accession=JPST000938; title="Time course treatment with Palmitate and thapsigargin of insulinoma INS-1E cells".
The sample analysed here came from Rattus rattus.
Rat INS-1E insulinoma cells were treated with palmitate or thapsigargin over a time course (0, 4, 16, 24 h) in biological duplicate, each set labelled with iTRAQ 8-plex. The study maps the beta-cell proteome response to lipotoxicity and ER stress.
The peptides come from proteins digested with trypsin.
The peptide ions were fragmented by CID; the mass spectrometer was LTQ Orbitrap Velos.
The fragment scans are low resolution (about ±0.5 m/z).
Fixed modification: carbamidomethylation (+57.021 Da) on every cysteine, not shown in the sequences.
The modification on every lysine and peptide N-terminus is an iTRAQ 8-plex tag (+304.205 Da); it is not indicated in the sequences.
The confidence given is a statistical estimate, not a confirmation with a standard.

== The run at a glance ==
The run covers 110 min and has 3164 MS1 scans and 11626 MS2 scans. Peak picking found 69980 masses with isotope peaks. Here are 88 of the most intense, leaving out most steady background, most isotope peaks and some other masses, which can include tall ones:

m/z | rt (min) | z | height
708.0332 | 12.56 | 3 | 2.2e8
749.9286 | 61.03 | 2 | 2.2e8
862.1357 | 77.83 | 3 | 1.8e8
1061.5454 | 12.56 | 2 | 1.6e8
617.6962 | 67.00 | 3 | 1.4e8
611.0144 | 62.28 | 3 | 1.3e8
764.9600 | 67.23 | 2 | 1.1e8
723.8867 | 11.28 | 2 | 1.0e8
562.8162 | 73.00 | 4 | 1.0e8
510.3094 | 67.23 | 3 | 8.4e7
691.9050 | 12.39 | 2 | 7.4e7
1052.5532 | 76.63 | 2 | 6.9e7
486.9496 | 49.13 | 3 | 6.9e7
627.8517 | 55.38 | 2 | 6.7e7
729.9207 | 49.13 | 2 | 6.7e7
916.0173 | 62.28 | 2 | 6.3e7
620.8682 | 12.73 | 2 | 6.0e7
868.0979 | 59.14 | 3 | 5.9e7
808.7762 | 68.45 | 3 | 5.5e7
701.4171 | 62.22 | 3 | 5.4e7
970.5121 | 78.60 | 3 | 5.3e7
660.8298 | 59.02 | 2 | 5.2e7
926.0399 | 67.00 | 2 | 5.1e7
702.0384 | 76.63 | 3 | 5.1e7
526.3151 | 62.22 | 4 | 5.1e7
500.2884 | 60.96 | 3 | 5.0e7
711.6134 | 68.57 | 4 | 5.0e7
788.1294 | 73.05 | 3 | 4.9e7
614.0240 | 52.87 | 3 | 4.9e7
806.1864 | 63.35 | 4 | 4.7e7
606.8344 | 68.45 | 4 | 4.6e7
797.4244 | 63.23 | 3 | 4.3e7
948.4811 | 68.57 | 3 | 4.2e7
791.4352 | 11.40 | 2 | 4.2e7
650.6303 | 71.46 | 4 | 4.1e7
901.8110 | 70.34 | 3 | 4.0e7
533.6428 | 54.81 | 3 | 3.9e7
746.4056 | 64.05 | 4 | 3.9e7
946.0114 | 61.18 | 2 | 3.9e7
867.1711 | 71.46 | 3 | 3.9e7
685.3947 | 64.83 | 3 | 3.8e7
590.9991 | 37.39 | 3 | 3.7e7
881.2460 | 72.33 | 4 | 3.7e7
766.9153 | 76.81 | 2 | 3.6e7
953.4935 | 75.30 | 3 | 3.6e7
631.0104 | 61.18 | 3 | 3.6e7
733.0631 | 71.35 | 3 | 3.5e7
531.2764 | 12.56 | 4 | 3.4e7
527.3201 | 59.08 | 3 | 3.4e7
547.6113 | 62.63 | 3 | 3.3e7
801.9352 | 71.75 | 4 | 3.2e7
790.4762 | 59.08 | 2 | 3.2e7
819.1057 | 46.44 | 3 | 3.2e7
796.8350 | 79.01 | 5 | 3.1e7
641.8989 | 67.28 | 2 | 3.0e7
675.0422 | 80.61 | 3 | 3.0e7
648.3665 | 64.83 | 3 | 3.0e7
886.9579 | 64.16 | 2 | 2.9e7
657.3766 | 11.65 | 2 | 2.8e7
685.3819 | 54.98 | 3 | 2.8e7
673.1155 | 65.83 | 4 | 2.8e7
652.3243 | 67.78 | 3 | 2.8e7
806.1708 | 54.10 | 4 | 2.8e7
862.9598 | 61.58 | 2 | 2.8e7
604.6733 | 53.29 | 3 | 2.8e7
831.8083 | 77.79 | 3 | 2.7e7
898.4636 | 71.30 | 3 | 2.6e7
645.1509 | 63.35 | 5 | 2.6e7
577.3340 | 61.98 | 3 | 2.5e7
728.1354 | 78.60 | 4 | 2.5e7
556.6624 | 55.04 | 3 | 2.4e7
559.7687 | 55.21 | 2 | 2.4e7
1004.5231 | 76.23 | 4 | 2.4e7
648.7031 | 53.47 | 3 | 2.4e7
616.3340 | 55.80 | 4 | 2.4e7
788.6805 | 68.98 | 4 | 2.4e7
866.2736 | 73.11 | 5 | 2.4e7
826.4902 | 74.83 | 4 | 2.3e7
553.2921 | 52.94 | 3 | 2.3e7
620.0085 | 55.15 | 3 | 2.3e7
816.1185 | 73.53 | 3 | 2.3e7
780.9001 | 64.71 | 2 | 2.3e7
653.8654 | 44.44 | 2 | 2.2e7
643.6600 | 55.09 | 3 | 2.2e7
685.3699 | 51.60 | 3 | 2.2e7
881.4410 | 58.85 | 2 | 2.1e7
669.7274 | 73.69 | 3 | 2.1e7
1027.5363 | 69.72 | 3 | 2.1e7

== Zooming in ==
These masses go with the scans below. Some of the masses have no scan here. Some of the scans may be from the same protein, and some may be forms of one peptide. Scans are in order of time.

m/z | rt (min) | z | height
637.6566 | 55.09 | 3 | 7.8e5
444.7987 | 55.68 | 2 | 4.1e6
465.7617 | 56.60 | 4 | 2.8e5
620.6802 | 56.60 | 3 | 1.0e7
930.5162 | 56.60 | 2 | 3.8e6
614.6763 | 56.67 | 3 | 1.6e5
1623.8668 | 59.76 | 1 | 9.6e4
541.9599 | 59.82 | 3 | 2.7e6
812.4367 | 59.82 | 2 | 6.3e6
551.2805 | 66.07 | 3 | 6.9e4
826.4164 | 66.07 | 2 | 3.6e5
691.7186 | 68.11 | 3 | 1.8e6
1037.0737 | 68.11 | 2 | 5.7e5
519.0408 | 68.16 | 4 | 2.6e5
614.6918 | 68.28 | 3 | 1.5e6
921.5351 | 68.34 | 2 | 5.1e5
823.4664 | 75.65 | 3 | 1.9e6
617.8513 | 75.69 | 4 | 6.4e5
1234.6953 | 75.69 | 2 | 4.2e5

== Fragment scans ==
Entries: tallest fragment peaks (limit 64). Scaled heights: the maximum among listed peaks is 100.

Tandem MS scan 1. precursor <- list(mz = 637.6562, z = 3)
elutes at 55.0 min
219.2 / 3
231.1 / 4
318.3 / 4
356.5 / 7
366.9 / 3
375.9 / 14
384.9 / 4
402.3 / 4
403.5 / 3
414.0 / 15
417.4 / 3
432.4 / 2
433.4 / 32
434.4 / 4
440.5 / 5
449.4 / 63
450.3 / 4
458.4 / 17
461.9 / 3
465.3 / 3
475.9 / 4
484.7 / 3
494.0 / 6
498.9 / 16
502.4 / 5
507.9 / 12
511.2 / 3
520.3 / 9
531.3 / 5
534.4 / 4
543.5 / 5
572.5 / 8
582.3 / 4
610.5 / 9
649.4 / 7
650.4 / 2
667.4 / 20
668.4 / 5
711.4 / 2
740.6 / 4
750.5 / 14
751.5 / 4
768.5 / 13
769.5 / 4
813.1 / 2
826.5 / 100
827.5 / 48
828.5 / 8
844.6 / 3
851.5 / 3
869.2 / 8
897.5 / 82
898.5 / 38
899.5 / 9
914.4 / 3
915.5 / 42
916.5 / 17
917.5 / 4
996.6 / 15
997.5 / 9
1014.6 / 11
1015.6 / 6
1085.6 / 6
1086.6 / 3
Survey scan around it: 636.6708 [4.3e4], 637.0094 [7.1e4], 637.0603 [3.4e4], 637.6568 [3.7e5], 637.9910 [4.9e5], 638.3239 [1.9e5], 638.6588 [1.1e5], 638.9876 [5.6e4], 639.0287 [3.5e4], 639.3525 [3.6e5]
Peptide: no reliable match

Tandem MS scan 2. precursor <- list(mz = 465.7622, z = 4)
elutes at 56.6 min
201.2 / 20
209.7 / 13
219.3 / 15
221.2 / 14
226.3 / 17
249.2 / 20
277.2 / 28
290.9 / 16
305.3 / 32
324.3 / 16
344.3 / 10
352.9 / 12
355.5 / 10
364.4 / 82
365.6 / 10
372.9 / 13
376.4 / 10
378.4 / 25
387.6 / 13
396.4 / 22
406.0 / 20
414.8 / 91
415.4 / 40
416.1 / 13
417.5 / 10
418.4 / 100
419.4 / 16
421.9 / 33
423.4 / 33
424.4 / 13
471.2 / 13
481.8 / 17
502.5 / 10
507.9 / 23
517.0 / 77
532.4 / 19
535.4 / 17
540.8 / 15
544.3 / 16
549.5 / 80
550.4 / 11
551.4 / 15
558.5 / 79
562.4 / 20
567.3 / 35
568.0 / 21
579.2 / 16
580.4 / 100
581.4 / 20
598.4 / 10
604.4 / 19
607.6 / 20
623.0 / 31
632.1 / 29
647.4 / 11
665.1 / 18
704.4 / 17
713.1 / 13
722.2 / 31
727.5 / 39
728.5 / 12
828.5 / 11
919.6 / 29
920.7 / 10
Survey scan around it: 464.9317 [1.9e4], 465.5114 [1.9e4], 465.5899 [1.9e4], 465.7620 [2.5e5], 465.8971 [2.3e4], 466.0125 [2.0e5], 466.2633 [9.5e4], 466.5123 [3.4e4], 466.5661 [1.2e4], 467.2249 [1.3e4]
Peptide: LNDGSQITFEK
Certainty: 99%
Protein: Apoptosis-inducing factor 1, mitochondrial (Aifm1, Q9JM53, Rattus norvegicus)
What each peak is: y2 at 580.4 | y2++ at 290.9 | y3 at 727.5 | y3++ at 364.4 | y4 at 828.5 | y4++ at 414.8 | y6++ at 535.4 | y7++ at 579.2 | y8++ at 607.6 | y9++ at 665.1 | y10++ at 722.2 | b1 at 418.4 | b2 at 532.4 | b3 at 647.4 | b4 at 704.4 | b5++ at 396.4 | b6 at 919.6 | b7++ at 517.0 | b8++ at 567.3 | y2-H2O at 562.4 | b8-H2O++ at 558.5 | b1 isotope at 419.4 | y2 isotope at 581.4 | y3 isotope at 728.5 | b6 isotope at 920.7

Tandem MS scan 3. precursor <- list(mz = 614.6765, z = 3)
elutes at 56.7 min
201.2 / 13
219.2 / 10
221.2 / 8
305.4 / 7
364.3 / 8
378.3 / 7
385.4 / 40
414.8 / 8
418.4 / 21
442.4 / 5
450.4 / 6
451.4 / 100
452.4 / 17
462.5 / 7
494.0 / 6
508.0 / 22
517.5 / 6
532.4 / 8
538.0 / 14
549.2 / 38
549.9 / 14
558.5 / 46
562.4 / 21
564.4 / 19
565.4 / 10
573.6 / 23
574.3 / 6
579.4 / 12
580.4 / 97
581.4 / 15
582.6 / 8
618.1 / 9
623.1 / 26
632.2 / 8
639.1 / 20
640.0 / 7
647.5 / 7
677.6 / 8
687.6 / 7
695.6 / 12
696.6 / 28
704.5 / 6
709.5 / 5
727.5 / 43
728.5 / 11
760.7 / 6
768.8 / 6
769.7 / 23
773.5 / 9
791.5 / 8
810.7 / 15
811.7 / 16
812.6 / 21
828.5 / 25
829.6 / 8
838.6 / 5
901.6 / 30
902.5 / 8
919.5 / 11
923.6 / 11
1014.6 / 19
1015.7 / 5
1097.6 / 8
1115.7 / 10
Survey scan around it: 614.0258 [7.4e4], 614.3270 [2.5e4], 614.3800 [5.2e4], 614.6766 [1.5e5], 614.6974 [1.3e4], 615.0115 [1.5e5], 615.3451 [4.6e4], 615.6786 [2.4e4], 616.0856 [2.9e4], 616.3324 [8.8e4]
Peptide: no peptide assigned

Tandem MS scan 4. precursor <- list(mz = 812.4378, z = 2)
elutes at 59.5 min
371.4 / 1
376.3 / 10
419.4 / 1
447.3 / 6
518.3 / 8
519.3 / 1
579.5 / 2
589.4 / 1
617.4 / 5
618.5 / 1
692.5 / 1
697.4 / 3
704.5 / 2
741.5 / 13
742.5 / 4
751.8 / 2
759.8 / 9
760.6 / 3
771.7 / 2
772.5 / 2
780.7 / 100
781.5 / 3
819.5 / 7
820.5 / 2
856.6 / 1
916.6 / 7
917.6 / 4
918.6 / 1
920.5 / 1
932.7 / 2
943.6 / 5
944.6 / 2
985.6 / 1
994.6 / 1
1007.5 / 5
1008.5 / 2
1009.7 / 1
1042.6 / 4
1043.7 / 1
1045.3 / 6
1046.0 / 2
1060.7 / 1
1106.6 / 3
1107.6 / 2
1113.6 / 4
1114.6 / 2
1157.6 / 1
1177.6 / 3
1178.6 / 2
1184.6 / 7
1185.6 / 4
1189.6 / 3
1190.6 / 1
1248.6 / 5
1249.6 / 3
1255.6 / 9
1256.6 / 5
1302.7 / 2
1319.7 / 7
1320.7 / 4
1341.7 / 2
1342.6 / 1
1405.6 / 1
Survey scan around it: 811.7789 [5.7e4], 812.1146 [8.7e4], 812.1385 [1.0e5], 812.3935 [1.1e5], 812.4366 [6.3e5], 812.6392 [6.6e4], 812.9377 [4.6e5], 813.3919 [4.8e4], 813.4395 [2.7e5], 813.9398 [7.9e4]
Peptide: AAAVSDIQELM[Oxidation]R
Certainty: 99%
Protein: 26S proteasome non-ATPase regulatory subunit 9 (Psmd9, Q9WTV5, Rattus norvegicus)
What each peak is: y8 at 1007.5 | y9 at 1106.6 | y10 at 1177.6 | y11 at 1248.6 | b1 at 376.3 | b2 at 447.3 | b3 at 518.3 | b4 at 617.4 | b6 at 819.5 | b8 at 1060.7 | b9 at 1189.6 | b8-H2O at 1042.6 | b3 isotope at 519.3 | b4 isotope at 618.5 | b6 isotope at 820.5 | y8 isotope at 1008.5 | y9 isotope at 1107.6 | y10 isotope at 1178.6 | b9 isotope at 1190.6 | y11 isotope at 1249.6

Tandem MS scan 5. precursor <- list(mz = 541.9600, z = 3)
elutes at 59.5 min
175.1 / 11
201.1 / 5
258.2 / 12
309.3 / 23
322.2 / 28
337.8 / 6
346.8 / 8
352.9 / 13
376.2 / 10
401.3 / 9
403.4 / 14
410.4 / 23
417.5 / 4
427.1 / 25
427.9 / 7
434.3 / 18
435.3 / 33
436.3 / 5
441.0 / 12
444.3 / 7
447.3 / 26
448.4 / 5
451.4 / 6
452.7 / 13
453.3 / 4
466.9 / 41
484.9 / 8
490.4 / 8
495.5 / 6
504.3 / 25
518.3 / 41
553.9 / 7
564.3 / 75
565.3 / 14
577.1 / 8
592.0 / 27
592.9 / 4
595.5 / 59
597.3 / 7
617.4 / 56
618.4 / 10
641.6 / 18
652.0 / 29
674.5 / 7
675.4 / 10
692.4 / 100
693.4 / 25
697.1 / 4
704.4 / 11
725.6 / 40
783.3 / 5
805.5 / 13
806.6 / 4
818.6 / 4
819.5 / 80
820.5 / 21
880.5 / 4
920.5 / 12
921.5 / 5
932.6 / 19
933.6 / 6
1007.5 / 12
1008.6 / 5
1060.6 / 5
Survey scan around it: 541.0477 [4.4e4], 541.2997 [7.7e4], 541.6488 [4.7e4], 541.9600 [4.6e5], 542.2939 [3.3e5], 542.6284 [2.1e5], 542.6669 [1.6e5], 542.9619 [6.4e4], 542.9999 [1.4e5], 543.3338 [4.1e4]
The same neutral mass as scan 4, at another charge and at about the same time. The peaks in common include that scan's b1, b2, b3, b4, b6, b8 and y8.
Peptide: AAAVSDIQELM[Oxidation]R
Certainty: 99%
Protein: 26S proteasome non-ATPase regulatory subunit 9 (Psmd9, Q9WTV5, Rattus norvegicus)
What each peak is: y1 at 175.1 | y2 at 322.2 | y3 at 435.3 | y4 at 564.3 | y5 at 692.4 | y5++ at 346.8 | y6 at 805.5 | y6++ at 403.4 | y7 at 920.5 | y8 at 1007.5 | y8++ at 504.3 | y9++ at 553.9 | b1 at 376.2 | b2 at 447.3 | b3 at 518.3 | b4 at 617.4 | b4++ at 309.3 | b5 at 704.4 | b5++ at 352.9 | b6 at 819.5 | b6++ at 410.4 | b7 at 932.6 | b7++ at 466.9 | b8 at 1060.6 | b9++ at 595.5 | b10++ at 652.0 | b11++ at 725.6 | y5-NH3 at 675.4 | y8-H2O++ at 495.5 | b6-H2O++ at 401.3 | a3 at 490.4 | y3 isotope at 436.3 | b2 isotope at 448.4 | y4 isotope at 565.3 | b4 isotope at 618.4 | y5 isotope at 693.4 | y6 isotope at 806.6 | b6 isotope at 820.5 | y7 isotope at 921.5 | b7 isotope at 933.6 | y8 isotope at 1008.6

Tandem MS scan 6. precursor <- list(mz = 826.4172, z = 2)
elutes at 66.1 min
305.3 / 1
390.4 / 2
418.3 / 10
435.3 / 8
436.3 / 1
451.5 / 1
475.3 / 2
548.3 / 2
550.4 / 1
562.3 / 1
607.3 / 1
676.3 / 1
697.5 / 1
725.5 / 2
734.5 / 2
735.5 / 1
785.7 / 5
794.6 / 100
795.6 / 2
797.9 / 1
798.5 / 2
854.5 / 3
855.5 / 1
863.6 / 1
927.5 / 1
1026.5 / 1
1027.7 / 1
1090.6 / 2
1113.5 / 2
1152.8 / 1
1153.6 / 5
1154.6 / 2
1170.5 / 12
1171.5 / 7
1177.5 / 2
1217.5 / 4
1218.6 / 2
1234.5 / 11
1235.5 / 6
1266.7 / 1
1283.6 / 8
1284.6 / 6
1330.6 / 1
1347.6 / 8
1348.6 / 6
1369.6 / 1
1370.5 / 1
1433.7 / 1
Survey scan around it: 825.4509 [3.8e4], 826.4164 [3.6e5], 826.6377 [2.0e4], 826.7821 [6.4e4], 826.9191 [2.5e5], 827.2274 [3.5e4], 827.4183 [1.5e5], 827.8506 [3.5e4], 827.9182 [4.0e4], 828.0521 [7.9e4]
Peptide: IGSYETM[Oxidation]DLFR
Certainty: 99%
Protein: SKI3 subunit of superkiller complex (Skic3, D3ZL50, Rattus norvegicus)
What each peak is: y3 at 435.3 | y6 at 798.5 | y10 at 1234.5 | b1 at 418.3 | b5 at 854.5 | y3 isotope at 436.3 | b5 isotope at 855.5 | y10 isotope at 1235.5

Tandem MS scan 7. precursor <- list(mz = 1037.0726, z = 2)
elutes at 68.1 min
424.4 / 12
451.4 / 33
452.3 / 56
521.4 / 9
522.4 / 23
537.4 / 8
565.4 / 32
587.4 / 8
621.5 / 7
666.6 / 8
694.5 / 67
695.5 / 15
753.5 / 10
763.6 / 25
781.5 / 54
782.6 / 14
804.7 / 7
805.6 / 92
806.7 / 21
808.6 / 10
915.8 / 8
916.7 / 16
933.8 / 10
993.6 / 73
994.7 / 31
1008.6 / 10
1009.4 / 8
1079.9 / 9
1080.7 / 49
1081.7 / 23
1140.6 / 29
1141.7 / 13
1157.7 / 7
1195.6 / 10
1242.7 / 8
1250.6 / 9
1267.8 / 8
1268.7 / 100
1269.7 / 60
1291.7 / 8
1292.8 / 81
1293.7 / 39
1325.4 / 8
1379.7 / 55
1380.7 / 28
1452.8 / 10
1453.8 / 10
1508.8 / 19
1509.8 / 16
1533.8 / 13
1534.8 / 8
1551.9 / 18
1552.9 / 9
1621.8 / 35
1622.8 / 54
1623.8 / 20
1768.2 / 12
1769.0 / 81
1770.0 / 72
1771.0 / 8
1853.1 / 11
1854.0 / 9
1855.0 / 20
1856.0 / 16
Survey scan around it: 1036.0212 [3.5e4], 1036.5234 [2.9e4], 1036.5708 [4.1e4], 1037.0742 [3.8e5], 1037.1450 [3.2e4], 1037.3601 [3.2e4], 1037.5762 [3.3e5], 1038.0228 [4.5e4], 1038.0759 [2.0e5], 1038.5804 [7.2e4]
Peptide: FLESPDFQPSVAK
Certainty: 99%
Protein: Serine/threonine-protein phosphatase 2A 56 kDa regulatory subunit beta isoform (Ppp2r5b, Q80W83, Rattus norvegicus)
What each peak is: y1 at 451.4 | y2 at 522.4 | y3 at 621.5 | y5 at 805.6 | y6 at 933.8 | y7 at 1080.7 | y8 at 1195.6 | y9 at 1292.8 | y10 at 1379.7 | y11 at 1508.8 | y12 at 1621.8 | b1 at 452.3 | b2 at 565.4 | b3 at 694.5 | b4 at 781.5 | b6 at 993.6 | b7 at 1140.6 | b8 at 1268.7 | b10 at 1452.8 | b11 at 1551.9 | b12 at 1622.8 | y6-H2O at 915.8 | y6-NH3 at 916.7 | b4-H2O at 763.6 | b8-H2O at 1250.6 | b11-H2O at 1533.8 | a1 at 424.4 | a2 at 537.4 | a3 at 666.6 | a4 at 753.5 | b3 isotope at 695.5 | b4 isotope at 782.6 | y5 isotope at 806.7 | b6 isotope at 994.7 | y7 isotope at 1081.7 | b7 isotope at 1141.7 | b8 isotope at 1269.7 | y9 isotope at 1293.7 | y10 isotope at 1380.7 | b10 isotope at 1453.8 | y11 isotope at 1509.8 | b11 isotope at 1552.9 | b12 isotope at 1623.8

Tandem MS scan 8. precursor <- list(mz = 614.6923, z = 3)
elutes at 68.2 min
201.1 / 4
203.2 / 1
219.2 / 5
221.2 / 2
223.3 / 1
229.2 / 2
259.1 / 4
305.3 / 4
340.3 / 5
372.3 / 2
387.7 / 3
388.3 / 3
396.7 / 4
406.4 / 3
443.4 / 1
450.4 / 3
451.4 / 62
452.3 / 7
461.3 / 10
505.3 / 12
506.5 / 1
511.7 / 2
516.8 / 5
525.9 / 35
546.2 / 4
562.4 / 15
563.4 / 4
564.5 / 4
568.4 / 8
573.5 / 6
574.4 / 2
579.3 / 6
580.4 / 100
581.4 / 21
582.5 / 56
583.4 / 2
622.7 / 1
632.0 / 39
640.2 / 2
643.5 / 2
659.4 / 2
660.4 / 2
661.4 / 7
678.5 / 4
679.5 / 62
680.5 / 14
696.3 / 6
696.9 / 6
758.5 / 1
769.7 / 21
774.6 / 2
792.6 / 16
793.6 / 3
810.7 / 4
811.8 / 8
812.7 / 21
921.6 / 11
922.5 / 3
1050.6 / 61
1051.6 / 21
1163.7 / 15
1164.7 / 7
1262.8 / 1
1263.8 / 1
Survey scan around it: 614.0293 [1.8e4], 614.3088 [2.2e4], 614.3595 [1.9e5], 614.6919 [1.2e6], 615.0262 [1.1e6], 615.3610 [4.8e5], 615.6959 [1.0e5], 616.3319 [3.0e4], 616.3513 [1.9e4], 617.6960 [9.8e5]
Peptide: TVSSLEEIVEK
Certainty: 99%
Protein: Transmembrane protein 192 (Tmem192, Q5U1Y0, Rattus norvegicus)
What each peak is: y1 at 451.4 | y2 at 580.4 | y3 at 679.5 | y4 at 792.6 | b1 at 406.4 | b2 at 505.3 | b9 at 1262.8 | b9++ at 632.0 | y2-H2O at 562.4 | a3 at 564.5 | y5++ or b6++ at 461.3 | y6++ or b7++ at 525.9 | y7++ or b8++ at 582.5 | y5 or b6 at 921.6 | b7 or y6 at 1050.6 | y7 or b8 at 1163.7 | y1 isotope at 452.3 | b2 isotope at 506.5 | y2 isotope at 581.4 | y3 isotope at 680.5 | y4 isotope at 793.6

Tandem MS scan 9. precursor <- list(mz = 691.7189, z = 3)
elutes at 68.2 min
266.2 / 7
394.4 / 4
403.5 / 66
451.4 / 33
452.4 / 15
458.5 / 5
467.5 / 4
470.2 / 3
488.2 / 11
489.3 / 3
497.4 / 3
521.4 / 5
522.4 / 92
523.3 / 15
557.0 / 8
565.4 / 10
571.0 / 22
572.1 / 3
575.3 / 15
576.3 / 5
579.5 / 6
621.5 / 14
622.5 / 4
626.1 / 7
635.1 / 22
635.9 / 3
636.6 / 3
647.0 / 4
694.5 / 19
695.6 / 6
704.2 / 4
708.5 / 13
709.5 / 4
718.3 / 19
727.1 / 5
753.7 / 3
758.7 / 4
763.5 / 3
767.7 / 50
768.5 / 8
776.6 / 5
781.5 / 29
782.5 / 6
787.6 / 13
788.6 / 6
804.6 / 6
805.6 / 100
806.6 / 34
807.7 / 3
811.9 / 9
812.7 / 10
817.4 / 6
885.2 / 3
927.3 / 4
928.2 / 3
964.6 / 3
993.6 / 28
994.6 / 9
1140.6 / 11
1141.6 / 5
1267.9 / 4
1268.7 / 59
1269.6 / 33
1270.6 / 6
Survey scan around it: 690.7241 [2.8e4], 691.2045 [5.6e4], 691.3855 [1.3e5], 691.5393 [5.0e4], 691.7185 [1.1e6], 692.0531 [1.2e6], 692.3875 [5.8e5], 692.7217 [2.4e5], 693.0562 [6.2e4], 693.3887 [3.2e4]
The same neutral mass as scan 7, at another charge and at about the same time. Shared peaks include scan 7's b4, b6, b7, b8, y1, y2, y3 and y5.
Peptide: FLESPDFQPSVAK
Certainty: 99%
Protein: Serine/threonine-protein phosphatase 2A 56 kDa regulatory subunit beta isoform (Ppp2r5b, Q80W83, Rattus norvegicus)
What each peak is: y1 at 451.4 | y2 at 522.4 | y3 at 621.5 | y4 at 708.5 | y5 at 805.6 | y5++ at 403.5 | y6++ at 467.5 | y9++ at 647.0 | b2 at 565.4 | b3 at 694.5 | b4 at 781.5 | b6 at 993.6 | b6++ at 497.4 | b7 at 1140.6 | b7++ at 571.0 | b8 at 1268.7 | b8++ at 635.1 | b10++ at 727.1 | b11++ at 776.6 | y5-H2O at 787.6 | b4-H2O at 763.5 | b11-H2O++ at 767.7 | y12++ or b12++ at 811.9 | y2 isotope at 523.3 | y3 isotope at 622.5 | b3 isotope at 695.6 | y4 isotope at 709.5 | b4 isotope at 782.5 | y5 isotope at 806.6 | b6 isotope at 994.6 | b7 isotope at 1141.6 | b8 isotope at 1269.6

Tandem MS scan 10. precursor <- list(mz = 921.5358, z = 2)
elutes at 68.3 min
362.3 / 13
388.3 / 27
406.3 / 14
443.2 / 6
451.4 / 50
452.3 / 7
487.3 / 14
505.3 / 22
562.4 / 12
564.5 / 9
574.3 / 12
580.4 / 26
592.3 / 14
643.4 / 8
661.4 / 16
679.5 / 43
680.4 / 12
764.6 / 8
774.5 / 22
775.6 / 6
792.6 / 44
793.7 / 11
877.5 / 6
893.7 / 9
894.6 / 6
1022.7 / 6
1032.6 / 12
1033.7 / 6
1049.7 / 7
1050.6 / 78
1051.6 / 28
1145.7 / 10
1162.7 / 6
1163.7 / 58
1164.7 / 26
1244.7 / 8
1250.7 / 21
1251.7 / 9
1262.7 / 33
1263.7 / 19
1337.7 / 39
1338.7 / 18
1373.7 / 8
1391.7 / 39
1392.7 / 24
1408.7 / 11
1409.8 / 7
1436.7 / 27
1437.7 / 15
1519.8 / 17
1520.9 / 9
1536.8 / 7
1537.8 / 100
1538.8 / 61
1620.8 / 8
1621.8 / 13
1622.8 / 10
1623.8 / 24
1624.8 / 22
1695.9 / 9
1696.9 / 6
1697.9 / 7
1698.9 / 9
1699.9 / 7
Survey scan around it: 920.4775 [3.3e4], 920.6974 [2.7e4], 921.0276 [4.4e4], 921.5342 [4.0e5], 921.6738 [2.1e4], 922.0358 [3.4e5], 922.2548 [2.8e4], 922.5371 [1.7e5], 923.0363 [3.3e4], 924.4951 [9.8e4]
The same neutral mass as scan 8, in a different charge state and at about the same time. Shared peaks include that scan's b1, b2, b9, y1, y2, y3 and y4.
Peptide: TVSSLEEIVEK
Certainty: 99%
Protein: Transmembrane protein 192 (Tmem192, Q5U1Y0, Rattus norvegicus)
What each peak is: y1 at 451.4 | y2 at 580.4 | y3 at 679.5 | y4 at 792.6 | y6 at 1050.6 | y7 at 1163.7 | y8 at 1250.7 | y9 at 1337.7 | y10 at 1436.7 | b1 at 406.3 | b2 at 505.3 | b3 at 592.3 | b9 at 1262.7 | b10 at 1391.7 | y2-H2O at 562.4 | b2-H2O at 487.3 | b3-H2O at 574.3 | b9-H2O at 1244.7 | b10-H2O at 1373.7 | a3 at 564.5 | a7 at 1022.7 | b4-H2O or y3-H2O at 661.4 | b5-H2O or y4-H2O at 774.5 | y6-H2O or b7-H2O at 1032.6 | y7-H2O or b8-H2O at 1145.7 | y1 isotope at 452.3 | y3 isotope at 680.4 | y4 isotope at 793.7 | y6 isotope at 1051.6 | y7 isotope at 1164.7 | y8 isotope at 1251.7 | b9 isotope at 1263.7 | y9 isotope at 1338.7 | b10 isotope at 1392.7 | y10 isotope at 1437.7

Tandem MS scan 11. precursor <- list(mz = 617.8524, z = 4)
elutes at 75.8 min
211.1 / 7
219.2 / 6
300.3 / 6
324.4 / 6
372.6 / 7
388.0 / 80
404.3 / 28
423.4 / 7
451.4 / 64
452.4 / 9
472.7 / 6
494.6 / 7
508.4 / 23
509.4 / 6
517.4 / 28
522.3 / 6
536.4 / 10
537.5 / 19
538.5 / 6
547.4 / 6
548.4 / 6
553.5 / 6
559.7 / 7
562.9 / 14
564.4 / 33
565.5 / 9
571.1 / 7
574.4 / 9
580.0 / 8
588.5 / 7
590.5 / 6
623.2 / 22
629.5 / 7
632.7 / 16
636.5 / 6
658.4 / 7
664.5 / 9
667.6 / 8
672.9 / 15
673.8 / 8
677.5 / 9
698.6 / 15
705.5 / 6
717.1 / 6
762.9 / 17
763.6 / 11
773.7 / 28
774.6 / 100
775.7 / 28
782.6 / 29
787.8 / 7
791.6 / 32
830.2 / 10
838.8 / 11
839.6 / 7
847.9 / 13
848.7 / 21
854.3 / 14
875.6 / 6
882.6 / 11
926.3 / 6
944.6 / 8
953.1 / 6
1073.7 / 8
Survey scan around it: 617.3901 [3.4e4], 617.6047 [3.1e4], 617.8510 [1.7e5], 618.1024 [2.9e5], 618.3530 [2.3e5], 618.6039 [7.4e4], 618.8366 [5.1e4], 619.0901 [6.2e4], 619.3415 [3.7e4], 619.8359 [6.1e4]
Peptide: VLTSGCDSSALEGLPLIK
Certainty: 99%
Protein: Copper homeostasis protein cutC homolog (Cutc, A6JHD8, Rattus norvegicus)
What each peak is: y1 at 451.4 | y2 at 564.4 | y3 at 677.5 | y4 at 774.6 | y4++ at 388.0 | y7 at 1073.7 | y7++ at 537.5 | y9++ at 629.5 | y10++ at 672.9 | y13++ at 854.3 | y14++ at 882.6 | b1 at 404.3 | b2 at 517.4 | b4 at 705.5 | b8++ at 562.9 | b11++ at 698.6 | b12++ at 762.9 | b13++ at 791.6 | b14++ at 847.9 | b16++ at 953.1 | y2-NH3 at 547.4 | b13-H2O++ at 782.6 | a3 at 590.5 | y1 isotope at 452.4 | y2 isotope at 565.5 | y4 isotope at 775.7

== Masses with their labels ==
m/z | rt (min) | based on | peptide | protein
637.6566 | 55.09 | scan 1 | unlabelled | -
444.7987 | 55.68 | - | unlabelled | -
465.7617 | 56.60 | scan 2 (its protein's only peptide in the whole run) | LNDGSQITFEK | Aifm1 (rests on one peptide)
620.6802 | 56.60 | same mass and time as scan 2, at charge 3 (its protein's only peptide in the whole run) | LNDGSQITFEK | Aifm1 (rests on one peptide)
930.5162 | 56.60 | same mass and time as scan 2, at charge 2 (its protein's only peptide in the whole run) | LNDGSQITFEK | Aifm1 (rests on one peptide)
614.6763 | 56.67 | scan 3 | unlabelled | -
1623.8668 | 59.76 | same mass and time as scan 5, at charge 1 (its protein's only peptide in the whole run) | AAAVSDIQELM[Oxidation]R | Psmd9 (rests on one peptide)
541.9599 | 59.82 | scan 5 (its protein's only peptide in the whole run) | AAAVSDIQELM[Oxidation]R | Psmd9 (rests on one peptide)
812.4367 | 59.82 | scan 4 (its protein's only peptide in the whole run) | AAAVSDIQELM[Oxidation]R | Psmd9 (rests on one peptide)
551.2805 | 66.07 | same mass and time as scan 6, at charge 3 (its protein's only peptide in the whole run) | IGSYETM[Oxidation]DLFR | Skic3 (rests on one peptide)
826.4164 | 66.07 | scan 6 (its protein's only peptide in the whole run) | IGSYETM[Oxidation]DLFR | Skic3 (rests on one peptide)
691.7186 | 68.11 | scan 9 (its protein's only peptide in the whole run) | FLESPDFQPSVAK | Ppp2r5b (rests on one peptide)
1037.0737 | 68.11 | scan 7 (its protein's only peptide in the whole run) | FLESPDFQPSVAK | Ppp2r5b (rests on one peptide)
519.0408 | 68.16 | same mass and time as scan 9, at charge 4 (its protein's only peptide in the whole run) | FLESPDFQPSVAK | Ppp2r5b (rests on one peptide)
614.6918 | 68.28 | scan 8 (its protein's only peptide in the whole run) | TVSSLEEIVEK | Tmem192 (rests on one peptide)
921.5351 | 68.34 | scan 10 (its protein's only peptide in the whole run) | TVSSLEEIVEK | Tmem192 (rests on one peptide)
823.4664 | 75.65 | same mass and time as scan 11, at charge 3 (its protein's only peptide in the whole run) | VLTSGCDSSALEGLPLIK | Cutc (rests on one peptide)
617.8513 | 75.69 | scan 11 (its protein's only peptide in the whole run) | VLTSGCDSSALEGLPLIK | Cutc (rests on one peptide)
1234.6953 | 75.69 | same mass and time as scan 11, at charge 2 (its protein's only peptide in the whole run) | VLTSGCDSSALEGLPLIK | Cutc (rests on one peptide)